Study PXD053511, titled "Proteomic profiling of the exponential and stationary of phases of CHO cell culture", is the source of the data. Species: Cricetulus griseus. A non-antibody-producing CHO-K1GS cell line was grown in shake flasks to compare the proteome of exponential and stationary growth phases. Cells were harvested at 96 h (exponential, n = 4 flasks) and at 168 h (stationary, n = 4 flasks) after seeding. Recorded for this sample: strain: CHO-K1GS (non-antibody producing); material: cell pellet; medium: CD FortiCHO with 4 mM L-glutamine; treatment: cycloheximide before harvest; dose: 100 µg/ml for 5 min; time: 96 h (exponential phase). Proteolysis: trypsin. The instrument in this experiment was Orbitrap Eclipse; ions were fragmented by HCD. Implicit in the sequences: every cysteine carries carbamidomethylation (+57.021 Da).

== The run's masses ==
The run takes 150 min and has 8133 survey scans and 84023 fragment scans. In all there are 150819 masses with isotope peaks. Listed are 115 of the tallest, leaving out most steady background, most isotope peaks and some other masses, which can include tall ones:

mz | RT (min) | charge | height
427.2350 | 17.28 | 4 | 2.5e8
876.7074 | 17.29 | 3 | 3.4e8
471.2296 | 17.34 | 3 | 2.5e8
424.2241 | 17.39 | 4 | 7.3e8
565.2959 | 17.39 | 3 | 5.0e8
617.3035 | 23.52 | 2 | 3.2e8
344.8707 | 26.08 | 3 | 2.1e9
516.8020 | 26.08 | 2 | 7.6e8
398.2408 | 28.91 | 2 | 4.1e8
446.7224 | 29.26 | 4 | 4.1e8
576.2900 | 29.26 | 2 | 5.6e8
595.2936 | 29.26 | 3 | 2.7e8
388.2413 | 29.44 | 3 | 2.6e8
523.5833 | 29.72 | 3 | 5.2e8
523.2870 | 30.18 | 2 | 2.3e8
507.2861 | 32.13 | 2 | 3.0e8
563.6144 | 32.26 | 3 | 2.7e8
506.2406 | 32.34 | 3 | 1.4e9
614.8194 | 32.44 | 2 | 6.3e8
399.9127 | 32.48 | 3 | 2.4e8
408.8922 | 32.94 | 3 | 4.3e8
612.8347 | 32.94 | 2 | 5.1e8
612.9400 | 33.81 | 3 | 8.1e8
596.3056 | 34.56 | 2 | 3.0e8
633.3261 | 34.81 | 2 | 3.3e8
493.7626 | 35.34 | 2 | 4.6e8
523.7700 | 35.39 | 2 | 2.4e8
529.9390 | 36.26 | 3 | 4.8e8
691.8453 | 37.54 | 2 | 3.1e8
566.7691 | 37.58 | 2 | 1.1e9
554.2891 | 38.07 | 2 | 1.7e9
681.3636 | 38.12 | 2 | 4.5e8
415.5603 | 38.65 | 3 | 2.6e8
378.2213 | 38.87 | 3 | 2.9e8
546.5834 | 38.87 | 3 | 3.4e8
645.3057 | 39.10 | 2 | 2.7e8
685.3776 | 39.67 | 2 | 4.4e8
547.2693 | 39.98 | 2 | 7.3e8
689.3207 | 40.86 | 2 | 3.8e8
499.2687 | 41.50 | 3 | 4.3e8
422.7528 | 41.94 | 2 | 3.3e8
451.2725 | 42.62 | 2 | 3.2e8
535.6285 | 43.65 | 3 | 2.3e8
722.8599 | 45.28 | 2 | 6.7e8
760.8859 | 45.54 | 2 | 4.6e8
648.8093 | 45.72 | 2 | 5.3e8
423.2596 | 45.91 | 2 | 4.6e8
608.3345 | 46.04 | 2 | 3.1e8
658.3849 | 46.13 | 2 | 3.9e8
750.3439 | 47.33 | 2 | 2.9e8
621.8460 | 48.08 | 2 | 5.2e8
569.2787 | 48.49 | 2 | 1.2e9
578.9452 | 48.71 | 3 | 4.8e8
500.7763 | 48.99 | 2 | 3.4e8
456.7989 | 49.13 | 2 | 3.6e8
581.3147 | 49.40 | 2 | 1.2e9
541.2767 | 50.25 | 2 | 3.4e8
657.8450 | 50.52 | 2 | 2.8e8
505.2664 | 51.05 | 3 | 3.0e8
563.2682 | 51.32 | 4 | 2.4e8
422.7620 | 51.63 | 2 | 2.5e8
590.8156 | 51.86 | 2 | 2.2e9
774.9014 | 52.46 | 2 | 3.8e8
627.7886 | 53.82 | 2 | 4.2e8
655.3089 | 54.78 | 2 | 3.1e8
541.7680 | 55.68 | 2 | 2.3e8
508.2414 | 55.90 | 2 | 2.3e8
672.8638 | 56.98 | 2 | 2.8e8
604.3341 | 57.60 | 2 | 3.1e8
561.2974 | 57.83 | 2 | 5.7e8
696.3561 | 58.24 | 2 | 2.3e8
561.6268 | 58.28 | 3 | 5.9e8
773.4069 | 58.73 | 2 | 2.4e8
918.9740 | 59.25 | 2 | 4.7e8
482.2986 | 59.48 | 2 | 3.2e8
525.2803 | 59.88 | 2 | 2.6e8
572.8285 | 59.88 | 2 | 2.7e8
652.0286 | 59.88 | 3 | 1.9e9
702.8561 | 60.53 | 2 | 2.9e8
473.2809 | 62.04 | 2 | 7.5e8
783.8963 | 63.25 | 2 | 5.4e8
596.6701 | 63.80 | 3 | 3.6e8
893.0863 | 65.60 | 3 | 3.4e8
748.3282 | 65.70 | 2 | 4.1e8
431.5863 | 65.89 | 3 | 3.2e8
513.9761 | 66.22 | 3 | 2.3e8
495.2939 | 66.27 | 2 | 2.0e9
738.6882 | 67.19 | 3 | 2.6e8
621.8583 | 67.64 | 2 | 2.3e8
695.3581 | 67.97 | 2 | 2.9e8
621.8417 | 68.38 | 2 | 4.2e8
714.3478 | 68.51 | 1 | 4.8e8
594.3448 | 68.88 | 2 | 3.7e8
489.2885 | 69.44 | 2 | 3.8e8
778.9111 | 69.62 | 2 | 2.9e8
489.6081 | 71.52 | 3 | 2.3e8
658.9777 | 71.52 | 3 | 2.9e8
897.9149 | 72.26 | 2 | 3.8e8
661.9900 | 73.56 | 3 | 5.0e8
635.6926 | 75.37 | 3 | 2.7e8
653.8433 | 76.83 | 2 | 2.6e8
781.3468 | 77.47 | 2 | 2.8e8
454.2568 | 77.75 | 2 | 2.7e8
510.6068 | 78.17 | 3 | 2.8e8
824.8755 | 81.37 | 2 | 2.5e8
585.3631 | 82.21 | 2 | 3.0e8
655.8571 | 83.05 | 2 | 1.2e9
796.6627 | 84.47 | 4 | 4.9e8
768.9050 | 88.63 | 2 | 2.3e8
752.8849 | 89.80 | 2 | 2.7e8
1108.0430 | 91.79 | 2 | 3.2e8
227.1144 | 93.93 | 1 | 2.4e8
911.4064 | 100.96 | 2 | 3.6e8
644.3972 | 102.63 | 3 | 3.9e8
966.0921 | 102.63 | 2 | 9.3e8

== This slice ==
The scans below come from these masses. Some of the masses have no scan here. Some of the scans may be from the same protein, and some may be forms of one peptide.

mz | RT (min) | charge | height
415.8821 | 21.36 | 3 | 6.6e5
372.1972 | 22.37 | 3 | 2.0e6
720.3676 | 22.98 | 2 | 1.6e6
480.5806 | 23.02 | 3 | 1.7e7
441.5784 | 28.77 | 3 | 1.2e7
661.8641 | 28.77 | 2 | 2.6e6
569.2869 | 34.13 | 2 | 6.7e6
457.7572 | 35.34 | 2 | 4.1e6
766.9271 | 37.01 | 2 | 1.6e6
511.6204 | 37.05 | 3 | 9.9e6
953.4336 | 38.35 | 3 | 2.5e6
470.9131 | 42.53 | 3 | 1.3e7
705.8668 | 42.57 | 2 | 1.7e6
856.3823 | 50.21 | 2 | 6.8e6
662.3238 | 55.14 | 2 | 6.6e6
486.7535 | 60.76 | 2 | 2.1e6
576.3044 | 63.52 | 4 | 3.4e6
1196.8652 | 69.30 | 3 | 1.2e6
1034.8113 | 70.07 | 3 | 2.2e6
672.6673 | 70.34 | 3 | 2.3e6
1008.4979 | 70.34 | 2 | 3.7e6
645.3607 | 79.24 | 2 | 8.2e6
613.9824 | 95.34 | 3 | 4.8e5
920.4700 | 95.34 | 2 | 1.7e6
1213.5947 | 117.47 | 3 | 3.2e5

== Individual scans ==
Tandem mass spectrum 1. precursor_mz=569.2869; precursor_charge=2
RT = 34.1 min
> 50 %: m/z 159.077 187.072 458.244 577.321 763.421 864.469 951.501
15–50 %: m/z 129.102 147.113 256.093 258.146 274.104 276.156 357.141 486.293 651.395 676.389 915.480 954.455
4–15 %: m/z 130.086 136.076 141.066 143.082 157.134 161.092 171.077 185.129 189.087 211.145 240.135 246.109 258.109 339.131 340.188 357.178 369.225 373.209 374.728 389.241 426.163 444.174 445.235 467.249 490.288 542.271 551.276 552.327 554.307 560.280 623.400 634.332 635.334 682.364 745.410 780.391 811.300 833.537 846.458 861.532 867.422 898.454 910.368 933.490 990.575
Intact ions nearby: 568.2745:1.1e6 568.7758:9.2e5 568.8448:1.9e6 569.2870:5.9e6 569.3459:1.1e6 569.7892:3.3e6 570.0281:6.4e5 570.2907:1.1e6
Assignment: DASTSVSTLEK, 0.99
Protein: Laminin subunit alpha-5 (Lama5, G3HGW6)
Fragment ions: 129.102 is y1-H2O; 130.086 is y1-NH3; 147.113 is y1; 159.077 is a2; 161.092 is int ST-CO; 171.077 is int ST-H2O; 187.072 is b2; 189.087 is int ST; 246.109 is a3; 256.093 is b3-H2O; 258.146 is y2-H2O; 274.104 is b3; 276.156 is y2; 357.141 is b4-H2O; 373.209 is y7-H2O 2+; 389.241 is y3; 444.174 is b5-H2O; 467.249 is y9-H2O 2+; 490.288 is y4; 560.280 is prec-H2O 2+; 577.321 is y5; 676.389 is y6; 745.410 is y7-H2O; 763.421 is y7; 846.458 is y8-H2O; 864.469 is y8; 933.490 is y9-H2O; 951.501 is y9
Likely also present: RQPGLVPLEK [z=2] - 486.293 is y4; 552.327 is b5; 651.395 is b6; 861.532 is b8; 990.575 is b9

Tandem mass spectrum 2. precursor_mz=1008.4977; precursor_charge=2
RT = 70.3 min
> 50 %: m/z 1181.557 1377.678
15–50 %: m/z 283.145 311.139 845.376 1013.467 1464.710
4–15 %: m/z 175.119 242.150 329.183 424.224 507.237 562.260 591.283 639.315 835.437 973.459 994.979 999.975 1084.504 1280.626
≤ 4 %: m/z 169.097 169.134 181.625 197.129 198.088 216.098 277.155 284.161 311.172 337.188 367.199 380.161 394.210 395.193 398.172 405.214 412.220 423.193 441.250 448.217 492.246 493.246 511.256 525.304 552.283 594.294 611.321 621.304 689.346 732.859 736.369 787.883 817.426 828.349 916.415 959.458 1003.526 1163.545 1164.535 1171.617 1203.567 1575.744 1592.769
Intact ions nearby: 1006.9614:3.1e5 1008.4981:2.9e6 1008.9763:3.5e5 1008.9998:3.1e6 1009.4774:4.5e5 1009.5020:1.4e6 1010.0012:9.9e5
Assignment: FYLQSPVPAPAPGENTGDR, 0.99
Protein: Laminin subunit alpha-5 (Lama5, G3HGW6)
Fragment ions: 169.097 is int PA; 169.134 is int PV-CO; 175.119 is y1; 197.129 is int PV; 198.088 is int QS-H2O; 216.098 is int QS; 242.150 is int LQ; 277.155 is int YL; 283.145 is a2; 284.161 is int SPV; 311.139 is b2; 311.172 is int LQS-H2O; 329.183 is int LQS; 337.188 is int PAPA; 405.214 is int YLQ; 412.220 is int QSPV; 424.224 is b3; 448.217 is y4; 492.246 is int YLQS; 507.237 is y10 2+; 552.283 is b4; 562.260 is y5; 591.283 is y12 2+; 611.321 is a5; 621.304 is b5-H2O; 639.315 is b5; 689.346 is y14 2+; 732.859 is y15 2+; 736.369 is b6; 787.883 is y16-H2O 2+; 817.426 is b7-H2O; 828.349 is y8-NH3; 835.437 is b7; 845.376 is y8; 916.415 is y9; 999.975 is prec-NH3 2+; 1003.526 is b9; 1013.467 is y10; 1084.504 is y11; 1163.545 is y12-H2O; 1164.535 is y12-NH3; 1171.617 is b11; 1181.557 is y12; 1280.626 is y13; 1377.678 is y14; 1464.710 is y15; 1575.744 is y16-NH3; 1592.769 is y16

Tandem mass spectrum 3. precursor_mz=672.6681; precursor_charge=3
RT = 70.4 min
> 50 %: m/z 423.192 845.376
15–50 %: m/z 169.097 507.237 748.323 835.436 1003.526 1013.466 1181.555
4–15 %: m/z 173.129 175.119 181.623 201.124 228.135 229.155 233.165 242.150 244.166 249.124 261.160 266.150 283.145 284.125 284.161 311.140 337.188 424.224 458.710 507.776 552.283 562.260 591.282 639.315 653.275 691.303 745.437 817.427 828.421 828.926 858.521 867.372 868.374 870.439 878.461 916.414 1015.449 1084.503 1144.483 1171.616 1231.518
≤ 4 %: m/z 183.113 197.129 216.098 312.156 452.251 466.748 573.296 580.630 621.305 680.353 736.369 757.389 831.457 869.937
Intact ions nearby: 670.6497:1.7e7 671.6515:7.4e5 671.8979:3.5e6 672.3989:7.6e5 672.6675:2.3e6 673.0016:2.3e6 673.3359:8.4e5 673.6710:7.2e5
The same neutral mass as scan 2, in a different charge state and at about the same time. Shared peaks include scan 2's y5, y8, y9, y10, y10 2+, y11, y12 and y12 2+.
Assignment: FYLQSPVPAPAPGENTGDR, 0.99
Protein: Laminin subunit alpha-5 (Lama5, G3HGW6)
Fragment ions: 169.097 is int PA; 175.119 is y1; 197.129 is int PV; 216.098 is y4-NH3 2+; 242.150 is int LQ; 266.150 is int PAP; 283.145 is a2; 284.125 is int PGE; 284.161 is int SPV; 311.140 is b2; 337.188 is int PAPA; 423.192 is y8 2+; 424.224 is b3; 458.710 is y9 2+; 507.237 is y10 2+; 552.283 is b4; 562.260 is y5; 591.282 is y12 2+; 621.305 is b5-H2O; 639.315 is b5; 691.303 is y6; 736.369 is b6; 748.323 is y7; 817.427 is b7-H2O; 835.436 is b7; 845.376 is y8; 916.414 is y9; 1003.526 is b9; 1013.466 is y10; 1084.503 is y11; 1171.616 is b11; 1181.555 is y12

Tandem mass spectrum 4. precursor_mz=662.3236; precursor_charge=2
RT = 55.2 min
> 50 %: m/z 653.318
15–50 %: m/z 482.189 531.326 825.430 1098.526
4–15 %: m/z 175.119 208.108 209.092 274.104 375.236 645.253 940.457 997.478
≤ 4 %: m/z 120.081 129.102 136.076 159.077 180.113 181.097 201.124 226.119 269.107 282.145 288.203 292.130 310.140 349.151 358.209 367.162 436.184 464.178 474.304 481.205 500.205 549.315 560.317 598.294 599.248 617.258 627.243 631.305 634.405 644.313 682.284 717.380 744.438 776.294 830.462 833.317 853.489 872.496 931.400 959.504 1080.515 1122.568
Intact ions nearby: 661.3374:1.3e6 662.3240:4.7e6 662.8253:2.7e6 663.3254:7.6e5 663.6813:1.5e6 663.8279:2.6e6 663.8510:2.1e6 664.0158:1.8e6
Assignment: QPTGDYMGVSLR, 0.99
Protein: Laminin subunit alpha-5 (Lama5, G3HGW6)
Fragment ions: 136.076 is imm. Y; 159.077 is int TG; 175.119 is y1; 201.124 is int SL; 208.108 is b2-H2O; 209.092 is b2-NH3; 226.119 is b2; 274.104 is int TGD; 288.203 is y2; 310.140 is b3-NH3; 358.209 is y3-NH3; 367.162 is b4-NH3; 375.236 is y3; 474.304 is y4; 481.205 is b5-H2O; 482.189 is b5-NH3; 531.326 is y5; 598.294 is y11 2+; 645.253 is b6-NH3; 653.318 is prec-H2O 2+; 776.294 is b7-NH3; 825.430 is y7; 833.317 is b8-NH3; 931.400 is b9-H2O; 940.457 is y8; 997.478 is y9; 1080.515 is y10-H2O; 1098.526 is y10

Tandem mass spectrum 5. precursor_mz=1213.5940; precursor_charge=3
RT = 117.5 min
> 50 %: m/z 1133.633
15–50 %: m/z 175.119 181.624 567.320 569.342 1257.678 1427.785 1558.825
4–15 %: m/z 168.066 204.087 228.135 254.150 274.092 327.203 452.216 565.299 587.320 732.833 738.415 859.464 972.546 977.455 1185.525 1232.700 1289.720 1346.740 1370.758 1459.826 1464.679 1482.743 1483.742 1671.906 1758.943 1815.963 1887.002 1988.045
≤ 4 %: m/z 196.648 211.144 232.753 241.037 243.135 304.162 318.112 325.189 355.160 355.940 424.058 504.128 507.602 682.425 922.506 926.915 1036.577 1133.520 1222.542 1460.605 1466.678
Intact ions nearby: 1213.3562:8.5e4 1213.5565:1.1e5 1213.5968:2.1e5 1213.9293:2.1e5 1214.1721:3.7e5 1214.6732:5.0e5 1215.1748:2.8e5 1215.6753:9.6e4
Assignment: ATVFSVEQDNMLEMADAYYLGGVPPEQLPPSLR as its M+1 isotope, 0.90
Protein: Laminin subunit alpha-5 (Lama5, G3HGW6)
Fragment ions: 175.119 is y1; 211.144 is int LP; 228.135 is y4-NH3 2+; 243.135 is int LE; 254.150 is b3-H2O; 318.112 is int MAD; 327.203 is int LGGV; 355.160 is int PEQ; 452.216 is int PPEQ; 565.299 is int PPEQL; 567.320 is y10 2+; 569.342 is y5; 587.320 is b6-H2O; 682.425 is y6; 922.506 is y8-NH3; 977.455 is b9; 1036.577 is y9; 1133.633 is y10; 1222.542 is b11; 1232.700 is y11; 1289.720 is y12; 1346.740 is y13; 1459.826 is y14; 1464.679 is b13

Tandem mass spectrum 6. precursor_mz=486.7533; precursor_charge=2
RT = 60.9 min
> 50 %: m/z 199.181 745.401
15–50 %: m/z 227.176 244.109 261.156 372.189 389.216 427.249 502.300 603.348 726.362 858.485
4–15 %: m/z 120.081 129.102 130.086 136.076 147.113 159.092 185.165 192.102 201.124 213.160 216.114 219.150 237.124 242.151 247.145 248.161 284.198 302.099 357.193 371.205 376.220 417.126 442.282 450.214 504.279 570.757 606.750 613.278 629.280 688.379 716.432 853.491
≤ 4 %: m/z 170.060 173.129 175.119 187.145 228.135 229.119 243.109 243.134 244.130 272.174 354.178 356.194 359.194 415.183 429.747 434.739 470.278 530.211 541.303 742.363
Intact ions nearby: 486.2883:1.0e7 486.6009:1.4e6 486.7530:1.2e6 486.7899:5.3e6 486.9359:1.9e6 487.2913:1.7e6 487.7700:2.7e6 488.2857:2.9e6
Assignment: FVLYMGSR, 0.90
Protein: Laminin subunit alpha-5 (Lama5, G3HGW6)
Fragment ions: 120.081 is imm. F; 136.076 is imm. Y; 175.119 is y1; 219.150 is a2; 247.145 is b2; 450.214 is y4; 613.278 is y5; 726.362 is y6
Likely also present: LLGWIQNK [z=2] - 147.113 is y1; 227.176 is b2; 261.156 is y2; 284.198 is b3; 389.216 is y3; 470.278 is b4; 502.300 is y4; 688.379 is y5; 745.401 is y6; 858.485 is y7

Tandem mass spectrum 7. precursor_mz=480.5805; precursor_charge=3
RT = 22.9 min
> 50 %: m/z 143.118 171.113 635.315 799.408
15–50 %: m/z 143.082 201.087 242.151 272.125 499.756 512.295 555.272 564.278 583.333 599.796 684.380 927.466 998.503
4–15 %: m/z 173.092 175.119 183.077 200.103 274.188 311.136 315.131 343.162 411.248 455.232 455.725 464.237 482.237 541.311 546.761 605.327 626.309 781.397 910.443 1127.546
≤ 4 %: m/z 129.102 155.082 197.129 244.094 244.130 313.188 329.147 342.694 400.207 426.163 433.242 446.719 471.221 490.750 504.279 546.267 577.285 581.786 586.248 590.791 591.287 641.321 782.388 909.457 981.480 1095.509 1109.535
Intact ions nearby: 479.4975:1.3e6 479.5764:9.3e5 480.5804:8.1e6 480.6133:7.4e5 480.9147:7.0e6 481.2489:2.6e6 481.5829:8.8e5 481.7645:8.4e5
Assignment: AVAAEAQDTATHVR, 0.99
Protein: Laminin subunit alpha-5 (Lama5, G3HGW6)
Fragment ions: 143.082 is int AA; 143.118 is a2; 155.082 is int TA-H2O; 171.113 is b2; 173.092 is int TA; 175.119 is y1; 183.077 is int AE-H2O; 200.103 is int AQ; 201.087 is int AE; 242.151 is b3; 244.094 is int QD; 272.125 is int AAE; 274.188 is y2; 311.136 is int EAQ-H2O; 313.188 is b4; 315.131 is int AQD; 329.147 is int EAQ; 342.694 is y6 2+; 343.162 is int AAEA; 400.207 is y7 2+; 411.248 is y3; 455.232 is y8-H2O 2+; 455.725 is y8-NH3 2+; 464.237 is y8 2+; 490.750 is y9-H2O 2+; 499.756 is y9 2+; 512.295 is y4; 555.272 is y10-H2O 2+; 564.278 is y10 2+; 583.333 is y5; 590.791 is y11-H2O 2+; 591.287 is y11-NH3 2+; 599.796 is y11 2+; 626.309 is y12-H2O 2+; 635.315 is y12 2+; 641.321 is b7; 684.380 is y6; 781.397 is y7-H2O; 782.388 is y7-NH3; 799.408 is y7; 909.457 is y8-H2O; 927.466 is y8; 981.480 is y9-NH3; 998.503 is y9; 1109.535 is y10-H2O; 1127.546 is y10

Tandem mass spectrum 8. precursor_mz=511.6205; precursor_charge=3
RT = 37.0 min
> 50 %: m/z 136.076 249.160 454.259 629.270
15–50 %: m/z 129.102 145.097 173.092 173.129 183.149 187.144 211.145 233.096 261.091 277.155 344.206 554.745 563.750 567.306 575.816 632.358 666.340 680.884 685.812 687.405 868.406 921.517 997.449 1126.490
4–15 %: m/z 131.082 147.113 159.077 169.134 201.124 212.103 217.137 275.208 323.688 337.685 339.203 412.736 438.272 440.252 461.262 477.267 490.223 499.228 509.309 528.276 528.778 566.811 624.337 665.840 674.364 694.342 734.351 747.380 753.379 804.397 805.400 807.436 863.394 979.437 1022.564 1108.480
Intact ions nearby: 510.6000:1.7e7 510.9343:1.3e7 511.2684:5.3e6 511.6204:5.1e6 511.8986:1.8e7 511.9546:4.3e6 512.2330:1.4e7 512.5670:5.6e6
Assignment: ATPLQTPHPLTAASK, 0.99
Protein: Laminin subunit alpha-5 (Lama5, G3HGW6)
Fragment ions: 129.102 is y1-H2O; 145.097 is a2; 147.113 is y1; 173.092 is b2; 339.203 is int PLQ; 344.206 is y7 2+; 412.736 is y8 2+; 440.252 is int TPLQ; 454.259 is y13 3+; 461.262 is y9 2+; 477.267 is y5; 566.811 is y11-H2O 2+; 567.306 is y11-NH3 2+; 575.816 is y11 2+; 632.358 is y12 2+; 674.364 is int PLQTPH; 680.884 is y13 2+; 687.405 is y7; 807.436 is y8-NH3; 921.517 is y9; 1022.564 is y10
Likely also present: YLMEEDEDAYKK [z=3] - 275.208 is y2; 277.155 is b2; 438.272 is y3; 509.309 is y4; 624.337 is y5; 753.379 is y6; 868.406 is y7; 997.449 is y8; 1126.490 is y9

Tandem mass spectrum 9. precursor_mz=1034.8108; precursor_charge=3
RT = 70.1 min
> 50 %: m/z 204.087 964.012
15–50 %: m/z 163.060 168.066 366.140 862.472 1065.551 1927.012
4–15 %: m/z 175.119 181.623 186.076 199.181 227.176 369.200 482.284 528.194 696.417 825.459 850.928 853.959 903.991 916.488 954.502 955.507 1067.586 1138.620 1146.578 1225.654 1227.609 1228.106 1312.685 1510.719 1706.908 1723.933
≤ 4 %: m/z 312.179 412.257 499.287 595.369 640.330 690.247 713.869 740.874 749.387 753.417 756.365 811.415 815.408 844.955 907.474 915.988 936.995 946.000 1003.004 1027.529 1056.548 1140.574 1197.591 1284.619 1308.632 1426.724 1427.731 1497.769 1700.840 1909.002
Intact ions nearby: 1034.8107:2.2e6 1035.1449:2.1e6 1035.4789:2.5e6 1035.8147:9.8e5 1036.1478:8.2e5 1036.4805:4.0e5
Assignment: LLAN(HexNAc2Hex6)SSALEETILGHR, 0.90
Protein: Laminin subunit alpha-5 (Lama5, G3HGW6)
Fragment ions: 168.066 is HexNAc-2H2O oxonium; 175.119 is y1; 186.076 is HexNAc-H2O oxonium; 199.181 is a2; 204.087 is HexNAc oxonium; 227.176 is b2; 312.179 is y2; 366.140 is HexHexNAc oxonium; 369.200 is y3; 412.257 is b4; 482.284 is y4; 499.287 is b5; 528.194 is Hex2HexNAc oxonium; 595.369 is y5; 640.330 is b7-NH3; 696.417 is y6; 713.869 is y13 2+; 740.874 is y14-NH3 2+; 749.387 is y14 2+; 753.417 is b8-NH3; 825.459 is y7; 862.472 is Y0 2+; 954.502 is y8; 964.012 is Y1 2+; 1065.551 is Y2 2+; 1067.586 is y9; 1138.620 is y10; 1146.578 is Y3 2+; 1225.654 is y11; 1227.609 is Y4 2+; 1228.106 is Y4 2+ isotope; 1308.632 is Y5 2+; 1312.685 is y12; 1426.724 is y13; 1427.731 is y13 isotope; 1497.769 is y14; 1723.933 is Y0; 1927.012 is Y1

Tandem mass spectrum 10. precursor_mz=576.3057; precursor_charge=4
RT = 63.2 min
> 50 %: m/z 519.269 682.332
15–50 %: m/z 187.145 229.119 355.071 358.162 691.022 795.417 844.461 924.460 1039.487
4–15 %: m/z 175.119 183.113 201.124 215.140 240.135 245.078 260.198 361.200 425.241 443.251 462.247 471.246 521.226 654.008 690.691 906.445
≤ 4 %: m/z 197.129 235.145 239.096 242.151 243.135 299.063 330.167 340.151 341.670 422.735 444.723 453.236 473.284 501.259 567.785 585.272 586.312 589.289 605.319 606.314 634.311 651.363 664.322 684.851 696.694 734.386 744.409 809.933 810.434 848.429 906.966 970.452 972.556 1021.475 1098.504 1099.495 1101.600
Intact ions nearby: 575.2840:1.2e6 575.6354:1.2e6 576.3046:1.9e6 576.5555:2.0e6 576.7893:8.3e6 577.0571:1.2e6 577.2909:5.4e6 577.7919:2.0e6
Assignment: TLQFGHMSVTVEKPMVQEIK, 0.99
Protein: Laminin subunit alpha-5 (Lama5, G3HGW6)
Fragment ions: 187.145 is a2; 197.129 is b2-H2O; 215.140 is b2; 260.198 is y2; 330.167 is int TVE; 422.735 is y7 2+; 519.269 is b14 3+; 585.272 is int PMVQE; 651.363 is y11 2+; 654.008 is y17 3+; 696.694 is y18 3+; 734.386 is y19 3+; 744.409 is y13 2+; 809.933 is y14 2+; 810.434 is y14 2+ isotope; 844.461 is y7; 906.966 is y16 2+; 972.556 is y8; 1101.600 is y9
Likely also present: LDELYGTWR [z=2] - 175.119 is y1; 229.119 is b2; 358.162 is b3; 361.200 is y2; 462.247 is y3; 471.246 is b4; 634.311 is b5; 682.332 is y5; 795.417 is y6; 924.460 is y7; 1039.487 is y8

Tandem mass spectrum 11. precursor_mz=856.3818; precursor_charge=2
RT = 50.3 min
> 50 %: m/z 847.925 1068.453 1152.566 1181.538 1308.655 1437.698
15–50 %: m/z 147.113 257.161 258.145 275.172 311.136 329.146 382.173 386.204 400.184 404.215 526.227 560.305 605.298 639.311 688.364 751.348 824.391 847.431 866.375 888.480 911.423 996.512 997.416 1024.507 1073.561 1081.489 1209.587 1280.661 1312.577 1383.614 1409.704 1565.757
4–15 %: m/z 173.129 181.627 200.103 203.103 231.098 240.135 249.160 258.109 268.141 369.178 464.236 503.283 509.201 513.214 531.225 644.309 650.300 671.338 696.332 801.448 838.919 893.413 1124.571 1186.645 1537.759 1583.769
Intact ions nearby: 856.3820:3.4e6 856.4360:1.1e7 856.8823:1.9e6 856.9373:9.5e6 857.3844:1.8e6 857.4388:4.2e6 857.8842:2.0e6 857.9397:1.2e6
Assignment: EAQAMLAMDTGETSEK, 0.99
Protein: Laminin subunit alpha-5 (Lama5, G3HGW6)
Fragment ions: 147.113 is y1; 258.145 is y2-H2O; 311.136 is b3-H2O; 329.146 is b3; 382.173 is b4-H2O; 400.184 is b4; 464.236 is y4; 513.214 is b5-H2O; 531.225 is b5; 644.309 is b6; 650.300 is y6; 751.348 is y7; 866.375 is y8; 997.416 is y9; 1068.453 is y10; 1181.538 is y11; 1312.577 is y12; 1383.614 is y13

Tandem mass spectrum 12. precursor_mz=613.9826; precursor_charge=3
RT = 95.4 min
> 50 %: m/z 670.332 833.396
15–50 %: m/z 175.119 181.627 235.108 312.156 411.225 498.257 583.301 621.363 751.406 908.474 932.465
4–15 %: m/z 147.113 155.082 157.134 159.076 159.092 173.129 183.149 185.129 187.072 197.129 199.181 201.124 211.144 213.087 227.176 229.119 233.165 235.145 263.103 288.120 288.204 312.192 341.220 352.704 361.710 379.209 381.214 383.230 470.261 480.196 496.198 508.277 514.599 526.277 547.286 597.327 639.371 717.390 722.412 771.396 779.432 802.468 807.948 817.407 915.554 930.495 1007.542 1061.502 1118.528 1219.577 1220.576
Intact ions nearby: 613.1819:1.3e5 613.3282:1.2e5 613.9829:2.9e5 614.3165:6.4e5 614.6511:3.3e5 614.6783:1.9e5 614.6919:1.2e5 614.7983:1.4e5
Assignment: PDVVPITGEVYSGFGFR, 0.99
Protein: Laminin subunit alpha-5 (Lama5, G3HGW6)
Fragment ions: 159.076 is int TG; 175.119 is y1; 183.149 is int PI-CO; 187.072 is int GE; 197.129 is int VP; 201.124 is int EV-CO; 211.144 is int PI; 213.087 is b2; 229.119 is int EV; 288.120 is int TGE; 312.156 is b3; 312.192 is int PIT; 379.209 is y3; 383.230 is a4; 411.225 is b4; 498.257 is int PITGE; 508.277 is b5; 526.277 is y4; 583.301 is y5; 597.327 is int PITGEV; 621.363 is b6; 670.332 is y6; 722.412 is b7; 779.432 is b8; 833.396 is y7; 908.474 is b9; 932.465 is y8; 1007.542 is b10; 1061.502 is y9; 1118.528 is y10; 1219.577 is y11; 1220.576 is y11 isotope

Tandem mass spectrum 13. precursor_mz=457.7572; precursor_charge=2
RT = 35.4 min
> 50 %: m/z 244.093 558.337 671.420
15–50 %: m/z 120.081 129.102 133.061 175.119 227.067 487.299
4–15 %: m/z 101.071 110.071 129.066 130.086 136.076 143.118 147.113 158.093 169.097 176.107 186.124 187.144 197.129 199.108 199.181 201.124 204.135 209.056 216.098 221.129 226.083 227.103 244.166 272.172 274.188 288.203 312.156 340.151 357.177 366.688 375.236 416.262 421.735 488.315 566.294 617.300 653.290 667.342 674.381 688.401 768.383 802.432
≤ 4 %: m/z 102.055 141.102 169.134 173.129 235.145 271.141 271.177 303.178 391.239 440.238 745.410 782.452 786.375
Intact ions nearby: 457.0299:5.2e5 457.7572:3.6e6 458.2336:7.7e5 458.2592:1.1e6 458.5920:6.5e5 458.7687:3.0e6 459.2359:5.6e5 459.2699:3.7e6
Assignment: DQLAAQIR, 0.99
Protein: Laminin subunit alpha-5 (Lama5, G3HGW6)
Fragment ions: 101.071 is imm. Q; 158.093 is y1-NH3; 175.119 is y1; 216.098 is a2; 226.083 is b2-H2O; 227.067 is b2-NH3; 244.093 is b2; 271.141 is int AAQ; 271.177 is y2-NH3; 288.203 is y2; 340.151 is b3-NH3; 357.177 is b3; 416.262 is y3; 487.299 is y4; 558.337 is y5; 671.420 is y6; 782.452 is y7-NH3

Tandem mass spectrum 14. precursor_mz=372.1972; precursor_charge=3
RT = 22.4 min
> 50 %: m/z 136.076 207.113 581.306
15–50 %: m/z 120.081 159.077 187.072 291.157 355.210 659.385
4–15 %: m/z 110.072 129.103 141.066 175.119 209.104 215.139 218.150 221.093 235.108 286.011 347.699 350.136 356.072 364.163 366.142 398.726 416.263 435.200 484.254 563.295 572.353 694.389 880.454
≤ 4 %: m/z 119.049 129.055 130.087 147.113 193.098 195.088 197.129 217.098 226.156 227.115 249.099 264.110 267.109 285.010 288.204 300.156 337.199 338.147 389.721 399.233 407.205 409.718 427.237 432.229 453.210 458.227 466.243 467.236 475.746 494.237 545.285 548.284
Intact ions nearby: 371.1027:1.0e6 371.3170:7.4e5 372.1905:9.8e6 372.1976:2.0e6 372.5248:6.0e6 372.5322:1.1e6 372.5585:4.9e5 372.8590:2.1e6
Assignment: FNGHSGVQLR, 0.99
Protein: Laminin subunit alpha-5 (Lama5, G3HGW6)
Fragment ions: 110.072 is imm. H; 120.081 is imm. F; 175.119 is y1; 288.204 is y2; 389.721 is y7-H2O 2+; 398.726 is y7 2+; 399.233 is y3-NH3; 416.263 is y3; 427.237 is y8 2+; 475.746 is y9-NH3 2+; 484.254 is y9 2+; 572.353 is y5; 659.385 is y6

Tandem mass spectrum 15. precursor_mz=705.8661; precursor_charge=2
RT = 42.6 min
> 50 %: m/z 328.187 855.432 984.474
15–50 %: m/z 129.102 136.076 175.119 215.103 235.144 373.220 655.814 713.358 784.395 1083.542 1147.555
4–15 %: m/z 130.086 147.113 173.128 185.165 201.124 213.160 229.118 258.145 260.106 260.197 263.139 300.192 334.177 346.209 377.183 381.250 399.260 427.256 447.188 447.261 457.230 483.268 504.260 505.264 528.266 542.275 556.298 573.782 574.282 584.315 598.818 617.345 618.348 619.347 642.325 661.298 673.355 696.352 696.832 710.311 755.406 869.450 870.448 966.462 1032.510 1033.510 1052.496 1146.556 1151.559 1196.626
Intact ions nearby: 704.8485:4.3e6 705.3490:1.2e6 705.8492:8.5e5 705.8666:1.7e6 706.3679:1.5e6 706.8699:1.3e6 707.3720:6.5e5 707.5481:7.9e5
Assignment: VDLVEAAETHAQK, 0.99
Protein: Laminin subunit alpha-5 (Lama5, G3HGW6)
Fragment ions: 129.102 is y1-H2O; 130.086 is y1-NH3; 147.113 is y1; 185.165 is int LV-CO; 201.124 is int DL-CO; 213.160 is int LV; 215.103 is b2; 229.118 is int DL; 258.145 is y2-NH3; 300.192 is a3; 328.187 is b3; 346.209 is y3; 399.260 is a4; 427.256 is b4; 457.230 is int DLVE; 483.268 is y4; 542.275 is y10 2+; 556.298 is b5; 584.315 is y5; 598.818 is y11 2+; 713.358 is y6; 784.395 is y7; 855.432 is y8; 966.462 is y9-H2O; 984.474 is y9; 1083.542 is y10; 1196.626 is y11

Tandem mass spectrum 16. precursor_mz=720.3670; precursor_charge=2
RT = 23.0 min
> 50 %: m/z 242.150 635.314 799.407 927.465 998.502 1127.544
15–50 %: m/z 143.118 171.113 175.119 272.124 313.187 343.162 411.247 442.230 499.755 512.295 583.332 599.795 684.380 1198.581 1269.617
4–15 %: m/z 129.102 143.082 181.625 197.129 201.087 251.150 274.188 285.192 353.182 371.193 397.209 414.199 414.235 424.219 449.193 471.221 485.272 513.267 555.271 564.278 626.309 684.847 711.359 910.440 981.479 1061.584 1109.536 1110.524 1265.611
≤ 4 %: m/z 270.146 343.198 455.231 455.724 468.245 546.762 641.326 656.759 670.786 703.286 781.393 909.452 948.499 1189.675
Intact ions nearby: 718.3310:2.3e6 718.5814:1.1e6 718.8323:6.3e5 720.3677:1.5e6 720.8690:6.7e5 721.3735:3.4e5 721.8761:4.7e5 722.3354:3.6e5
The same neutral mass as scan 7, at another charge and at about the same time. Shared peaks include that scan's y7, y8, y9, y9 2+, y10, y10 2+, y11 2+ and y12 2+.
Assignment: AVAAEAQDTATHVR, 0.99
Protein: Laminin subunit alpha-5 (Lama5, G3HGW6)
Fragment ions: 143.082 is int AA; 143.118 is a2; 171.113 is b2; 175.119 is y1; 201.087 is int AE; 242.150 is b3; 272.124 is int AAE; 274.188 is y2; 285.192 is a4; 313.187 is b4; 343.162 is int AAEA; 371.193 is int VAAE; 411.247 is y3; 414.235 is a5; 424.219 is b5-H2O; 442.230 is b5; 455.231 is y8-H2O 2+; 455.724 is y8-NH3 2+; 485.272 is a6; 499.755 is y9 2+; 512.295 is y4; 513.267 is b6; 555.271 is y10-H2O 2+; 564.278 is y10 2+; 583.332 is y5; 599.795 is y11 2+; 626.309 is y12-H2O 2+; 635.314 is y12 2+; 641.326 is b7; 684.380 is y6; 684.847 is y13 2+; 711.359 is prec-H2O 2+; 781.393 is y7-H2O; 799.407 is y7; 909.452 is y8-H2O; 927.465 is y8; 981.479 is y9-NH3; 998.502 is y9; 1109.536 is y10-H2O; 1110.524 is y10-NH3; 1127.544 is y10; 1198.581 is y11; 1265.611 is b13; 1269.617 is y12

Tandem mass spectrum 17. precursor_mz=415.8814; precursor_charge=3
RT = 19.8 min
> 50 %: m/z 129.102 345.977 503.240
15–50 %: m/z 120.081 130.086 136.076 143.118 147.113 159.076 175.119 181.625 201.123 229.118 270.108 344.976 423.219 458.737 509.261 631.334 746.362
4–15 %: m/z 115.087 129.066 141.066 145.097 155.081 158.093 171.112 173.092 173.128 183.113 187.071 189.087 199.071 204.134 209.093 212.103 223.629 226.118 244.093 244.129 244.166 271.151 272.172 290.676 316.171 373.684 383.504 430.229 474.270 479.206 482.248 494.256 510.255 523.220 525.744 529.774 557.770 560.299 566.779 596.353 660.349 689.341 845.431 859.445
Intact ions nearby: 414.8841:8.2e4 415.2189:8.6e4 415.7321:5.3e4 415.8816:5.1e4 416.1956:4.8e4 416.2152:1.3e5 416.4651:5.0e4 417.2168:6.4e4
Assignment: LDTAVDKPCAR, 0.99
Protein: Laminin subunit alpha-5 (Lama5, G3HGW6)
Fragment ions: 158.093 is y1-NH3; 175.119 is y1; 201.123 is a2; 229.118 is b2; 316.171 is y5 2+; 373.684 is y6 2+; 423.219 is y7 2+; 458.737 is y8 2+; 503.240 is y4; 509.261 is y9 2+; 557.770 is y10-H2O 2+; 566.779 is y10 2+; 631.334 is y5; 746.362 is y6; 845.431 is y7

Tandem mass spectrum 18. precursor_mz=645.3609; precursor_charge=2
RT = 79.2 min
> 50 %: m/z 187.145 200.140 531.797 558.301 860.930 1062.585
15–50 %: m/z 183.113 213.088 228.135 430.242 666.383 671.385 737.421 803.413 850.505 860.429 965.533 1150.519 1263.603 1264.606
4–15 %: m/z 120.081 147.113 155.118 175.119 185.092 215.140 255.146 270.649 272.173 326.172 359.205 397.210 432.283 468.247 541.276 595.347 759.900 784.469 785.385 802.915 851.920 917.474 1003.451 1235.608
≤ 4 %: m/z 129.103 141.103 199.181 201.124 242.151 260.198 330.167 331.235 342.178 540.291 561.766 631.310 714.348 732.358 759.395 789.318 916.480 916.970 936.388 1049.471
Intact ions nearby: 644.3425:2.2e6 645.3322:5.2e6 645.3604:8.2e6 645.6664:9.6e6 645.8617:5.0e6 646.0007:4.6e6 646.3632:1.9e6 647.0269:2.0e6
Assignment: NLPDLAAYTALK, 0.99
Protein: Laminin subunit alpha-5 (Lama5, G3HGW6)
Fragment ions: 129.103 is y1-H2O; 147.113 is y1; 200.140 is a2; 228.135 is b2; 260.198 is y2; 326.172 is int LPD; 331.235 is y3; 397.210 is int PDLA; 432.283 is y4; 468.247 is int PDLAA; 531.797 is y10 2+; 595.347 is y5; 631.310 is int PDLAAY; 666.383 is y6; 737.421 is y7; 850.505 is y8; 965.533 is y9; 1062.585 is y10
Likely also present: TLDSWRDEFLIQASPR [z=3] - 175.119 is y1; 215.140 is b2; 272.173 is y2; 330.167 is b3; 359.205 is y3; 430.242 is y4; 558.301 is y5; 671.385 is y6; 784.469 is y7; 1003.451 is b8; 1150.519 is b9; 1263.603 is b10

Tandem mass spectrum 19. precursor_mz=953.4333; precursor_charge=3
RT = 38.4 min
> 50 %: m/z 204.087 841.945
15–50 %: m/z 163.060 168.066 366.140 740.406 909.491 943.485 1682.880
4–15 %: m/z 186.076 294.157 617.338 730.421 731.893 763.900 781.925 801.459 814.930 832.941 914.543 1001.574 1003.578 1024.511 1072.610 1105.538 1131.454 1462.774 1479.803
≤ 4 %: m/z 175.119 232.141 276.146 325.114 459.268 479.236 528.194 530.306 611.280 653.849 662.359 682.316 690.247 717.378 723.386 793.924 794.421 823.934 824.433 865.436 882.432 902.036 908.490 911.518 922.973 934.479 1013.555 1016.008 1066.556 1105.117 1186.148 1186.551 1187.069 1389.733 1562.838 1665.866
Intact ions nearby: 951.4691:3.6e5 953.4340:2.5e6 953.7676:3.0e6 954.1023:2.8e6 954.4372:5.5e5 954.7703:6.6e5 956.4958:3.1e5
Assignment: GVHN(HexNAc2Hex6)ASLALSANIGR, 0.90
Protein: Laminin subunit alpha-5 (Lama5, G3HGW6)
Fragment ions: 168.066 is HexNAc-2H2O oxonium; 175.119 is y1; 186.076 is HexNAc-H2O oxonium; 204.087 is HexNAc oxonium; 232.141 is y2; 276.146 is b3-H2O; 294.157 is b3; 366.140 is HexHexNAc oxonium; 459.268 is y4; 479.236 is b5; 528.194 is Hex2HexNAc oxonium; 530.306 is y5; 617.338 is y6; 653.849 is y13-NH3 2+; 662.359 is y13 2+; 730.421 is y7; 740.406 is Y0 2+; 801.459 is y8; 841.945 is Y1 2+; 914.543 is y9; 943.485 is Y2 2+; 1001.574 is y10; 1024.511 is Y3 2+; 1072.610 is y11; 1105.538 is Y4 2+; 1479.803 is Y0; 1682.880 is Y1

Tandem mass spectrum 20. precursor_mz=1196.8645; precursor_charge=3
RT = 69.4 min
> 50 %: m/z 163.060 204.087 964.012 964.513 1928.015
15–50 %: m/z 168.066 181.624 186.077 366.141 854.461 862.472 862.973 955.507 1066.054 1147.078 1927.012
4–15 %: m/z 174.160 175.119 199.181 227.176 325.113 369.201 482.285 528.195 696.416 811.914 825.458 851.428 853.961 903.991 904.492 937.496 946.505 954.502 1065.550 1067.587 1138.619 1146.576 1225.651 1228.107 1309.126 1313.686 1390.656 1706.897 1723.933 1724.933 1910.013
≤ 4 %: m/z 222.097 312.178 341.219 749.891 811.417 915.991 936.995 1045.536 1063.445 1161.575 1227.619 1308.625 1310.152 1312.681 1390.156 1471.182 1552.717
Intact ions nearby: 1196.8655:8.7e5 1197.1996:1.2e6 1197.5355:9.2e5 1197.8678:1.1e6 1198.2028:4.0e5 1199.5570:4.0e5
Assignment: LLAN(HexNAc2Hex9)SSALEETILGHR, 0.90
Protein: Laminin subunit alpha-5 (Lama5, G3HGW6)
Fragment ions: 168.066 is HexNAc-2H2O oxonium; 175.119 is y1; 186.077 is HexNAc-H2O oxonium; 199.181 is a2; 204.087 is HexNAc oxonium; 227.176 is b2; 312.178 is y2; 366.141 is HexHexNAc oxonium; 369.201 is y3; 482.285 is y4; 528.195 is Hex2HexNAc oxonium; 696.416 is y6; 825.458 is y7; 862.472 is Y0 2+; 862.973 is Y0 2+ isotope; 954.502 is y8; 964.012 is Y1 2+; 964.513 is Y1 2+ isotope; 1065.550 is Y2 2+; 1066.054 is Y2 2+ isotope; 1067.587 is y9; 1138.619 is y10; 1146.576 is Y3 2+; 1147.078 is Y3 2+ isotope; 1225.651 is y11; 1308.625 is Y5 2+; 1309.126 is Y5 2+ isotope; 1312.681 is y12; 1313.686 is y12 isotope; 1723.933 is Y0; 1724.933 is Y0 isotope; 1927.012 is Y1; 1928.015 is Y1 isotope

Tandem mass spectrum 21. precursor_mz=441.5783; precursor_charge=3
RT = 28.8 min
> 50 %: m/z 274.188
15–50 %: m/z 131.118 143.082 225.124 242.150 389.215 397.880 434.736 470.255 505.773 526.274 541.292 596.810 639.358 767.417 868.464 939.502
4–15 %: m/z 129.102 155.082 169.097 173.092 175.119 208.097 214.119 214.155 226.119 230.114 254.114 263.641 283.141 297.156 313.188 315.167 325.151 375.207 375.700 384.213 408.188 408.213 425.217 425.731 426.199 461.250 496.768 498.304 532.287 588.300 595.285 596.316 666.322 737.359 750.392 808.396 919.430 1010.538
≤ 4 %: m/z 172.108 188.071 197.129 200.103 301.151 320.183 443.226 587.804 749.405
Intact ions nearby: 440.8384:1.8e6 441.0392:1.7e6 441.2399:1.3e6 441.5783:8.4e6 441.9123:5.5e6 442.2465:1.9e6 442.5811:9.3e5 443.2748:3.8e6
Assignment: LQAAATQLHDVR, 0.99
Protein: Laminin subunit alpha-5 (Lama5, G3HGW6)
Fragment ions: 143.082 is int AA; 155.082 is int AT-H2O; 172.108 is int QA-CO; 173.092 is int AT; 175.119 is y1; 200.103 is int QA; 214.119 is int AAA; 214.155 is a2; 225.124 is b2-NH3; 230.114 is int TQ; 242.150 is b2; 263.641 is y4 2+; 274.188 is y2; 283.141 is int ATQ-H2O; 301.151 is int ATQ; 313.188 is b3; 315.167 is int AAAT; 320.183 is y5 2+; 375.207 is y6-H2O 2+; 375.700 is y6-NH3 2+; 384.213 is y6 2+; 389.215 is y3; 425.731 is y7-H2O 2+; 434.736 is y7 2+; 461.250 is y8-H2O 2+; 470.255 is y8 2+; 496.768 is y9-H2O 2+; 505.773 is y9 2+; 526.274 is y4; 532.287 is y10-H2O 2+; 541.292 is y10 2+; 596.316 is y11-H2O 2+; 596.810 is y11-NH3 2+; 639.358 is y5; 749.405 is y6-H2O; 750.392 is y6-NH3; 767.417 is y6; 868.464 is y7; 939.502 is y8; 1010.538 is y9

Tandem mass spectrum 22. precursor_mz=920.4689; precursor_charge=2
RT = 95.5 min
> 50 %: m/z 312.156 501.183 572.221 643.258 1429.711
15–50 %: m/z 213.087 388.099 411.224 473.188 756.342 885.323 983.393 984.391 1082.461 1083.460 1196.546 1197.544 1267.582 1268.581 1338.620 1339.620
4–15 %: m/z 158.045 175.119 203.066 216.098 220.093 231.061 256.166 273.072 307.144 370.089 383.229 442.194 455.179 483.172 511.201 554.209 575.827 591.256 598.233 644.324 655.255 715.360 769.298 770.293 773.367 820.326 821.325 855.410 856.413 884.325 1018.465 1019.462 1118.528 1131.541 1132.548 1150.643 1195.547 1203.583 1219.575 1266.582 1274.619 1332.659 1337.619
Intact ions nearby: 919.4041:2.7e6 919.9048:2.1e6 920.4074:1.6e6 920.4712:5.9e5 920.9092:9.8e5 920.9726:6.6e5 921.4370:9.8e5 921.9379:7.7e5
The same neutral mass as scan 12, in a different charge state and at about the same time. Shared peaks include scan 12's b2, b3, b4, y1, y10 and y11.
Assignment: PDVVPITGEVYSGFGFR, 0.90
Protein: Laminin subunit alpha-5 (Lama5, G3HGW6)
Fragment ions: 175.119 is y1; 213.087 is b2; 312.156 is b3; 383.229 is a4; 411.224 is b4; 715.360 is y13 2+; 1118.528 is y10; 1219.575 is y11; 1332.659 is y12; 1429.711 is y13

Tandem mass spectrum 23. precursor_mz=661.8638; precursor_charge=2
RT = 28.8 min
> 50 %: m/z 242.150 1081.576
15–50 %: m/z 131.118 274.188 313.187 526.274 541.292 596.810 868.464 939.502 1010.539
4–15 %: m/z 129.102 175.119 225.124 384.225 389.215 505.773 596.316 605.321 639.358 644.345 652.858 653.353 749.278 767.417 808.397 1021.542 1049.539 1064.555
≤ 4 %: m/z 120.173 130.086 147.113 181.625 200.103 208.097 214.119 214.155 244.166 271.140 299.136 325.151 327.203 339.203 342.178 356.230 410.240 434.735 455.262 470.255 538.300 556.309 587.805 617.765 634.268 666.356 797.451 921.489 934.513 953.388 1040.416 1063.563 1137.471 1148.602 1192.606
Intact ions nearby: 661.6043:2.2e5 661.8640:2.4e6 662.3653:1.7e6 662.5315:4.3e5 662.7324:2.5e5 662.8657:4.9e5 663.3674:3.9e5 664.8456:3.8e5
Same neutral mass as scan 21, at another charge and at about the same time. Recurring here: scan 21's y6, y7, y7 2+, y8, y8 2+, y9, y9 2+ and y10 2+.
Assignment: LQAAATQLHDVR, 0.99
Protein: Laminin subunit alpha-5 (Lama5, G3HGW6)
Fragment ions: 175.119 is y1; 200.103 is int QA; 214.119 is int AAA; 214.155 is a2; 225.124 is b2-NH3; 242.150 is b2; 271.140 is int QAA; 274.188 is y2; 313.187 is b3; 342.178 is int QAAA; 356.230 is a4; 384.225 is b4; 389.215 is y3; 434.735 is y7 2+; 455.262 is b5; 470.255 is y8 2+; 505.773 is y9 2+; 526.274 is y4; 538.300 is b6-H2O; 541.292 is y10 2+; 556.309 is b6; 596.316 is y11-H2O 2+; 596.810 is y11-NH3 2+; 605.321 is y11 2+; 639.358 is y5; 652.858 is prec-H2O 2+; 653.353 is prec-NH3 2+; 666.356 is b7-H2O; 767.417 is y6; 797.451 is b8; 868.464 is y7; 921.489 is y8-H2O; 934.513 is b9; 939.502 is y8; 1010.539 is y9; 1021.542 is a10; 1049.539 is b10; 1063.563 is y10-H2O; 1064.555 is y10-NH3; 1081.576 is y10; 1148.602 is b11; 1192.606 is y11-NH3

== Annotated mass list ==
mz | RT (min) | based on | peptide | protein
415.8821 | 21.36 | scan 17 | LDTAVDKPCAR | Lama5
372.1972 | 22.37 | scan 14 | FNGHSGVQLR | Lama5
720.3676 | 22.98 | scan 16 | AVAAEAQDTATHVR | Lama5
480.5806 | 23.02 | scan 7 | AVAAEAQDTATHVR | Lama5
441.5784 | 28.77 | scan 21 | LQAAATQLHDVR | Lama5
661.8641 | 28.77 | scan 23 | LQAAATQLHDVR | Lama5
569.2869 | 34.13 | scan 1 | DASTSVSTLEK | Lama5
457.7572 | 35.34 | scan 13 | DQLAAQIR | Lama5
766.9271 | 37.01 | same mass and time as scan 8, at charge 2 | ATPLQTPHPLTAASK | Lama5
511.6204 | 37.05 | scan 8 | ATPLQTPHPLTAASK | Lama5
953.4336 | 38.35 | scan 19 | GVHN(HexNAc2Hex6)ASLALSANIGR | Lama5
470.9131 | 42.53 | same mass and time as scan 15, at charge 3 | VDLVEAAETHAQK | Lama5
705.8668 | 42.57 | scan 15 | VDLVEAAETHAQK | Lama5
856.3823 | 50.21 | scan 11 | EAQAMLAMDTGETSEK | Lama5
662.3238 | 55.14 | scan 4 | QPTGDYMGVSLR | Lama5
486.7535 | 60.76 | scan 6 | FVLYMGSR | Lama5
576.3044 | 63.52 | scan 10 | TLQFGHMSVTVEKPMVQEIK | Lama5
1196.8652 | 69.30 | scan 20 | LLAN(HexNAc2Hex9)SSALEETILGHR | Lama5
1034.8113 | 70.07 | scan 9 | LLAN(HexNAc2Hex6)SSALEETILGHR | Lama5
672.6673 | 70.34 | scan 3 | FYLQSPVPAPAPGENTGDR | Lama5
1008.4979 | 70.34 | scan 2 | FYLQSPVPAPAPGENTGDR | Lama5
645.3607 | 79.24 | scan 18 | NLPDLAAYTALK | Lama5
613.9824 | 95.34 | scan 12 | PDVVPITGEVYSGFGFR | Lama5
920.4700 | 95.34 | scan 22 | PDVVPITGEVYSGFGFR | Lama5
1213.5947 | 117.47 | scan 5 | ATVFSVEQDNMLEMADAYYLGGVPPEQLPPSLR as its M+1 isotope | Lama5

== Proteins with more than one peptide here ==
- Scans 1, 2, 3, 4, 5, 6, 7, 8, 9, 10, 11, 12, 13, 14, 15, 16, 17, 18, 19, 20, 21, 22 and 23: 18 peptides of Laminin subunit alpha-5 (Lama5, G3HGW6). These scans cover residues 2484-2496, 2567-2582, 2592-2603, 2607-2630, 2636-2649, 2680-2690, 2706-2720, 2741-2750, 2754-2804, 2840-2859, 2925-2935, 3015-3029, 3050-3082 and 3142-3158 of its 3735 residues.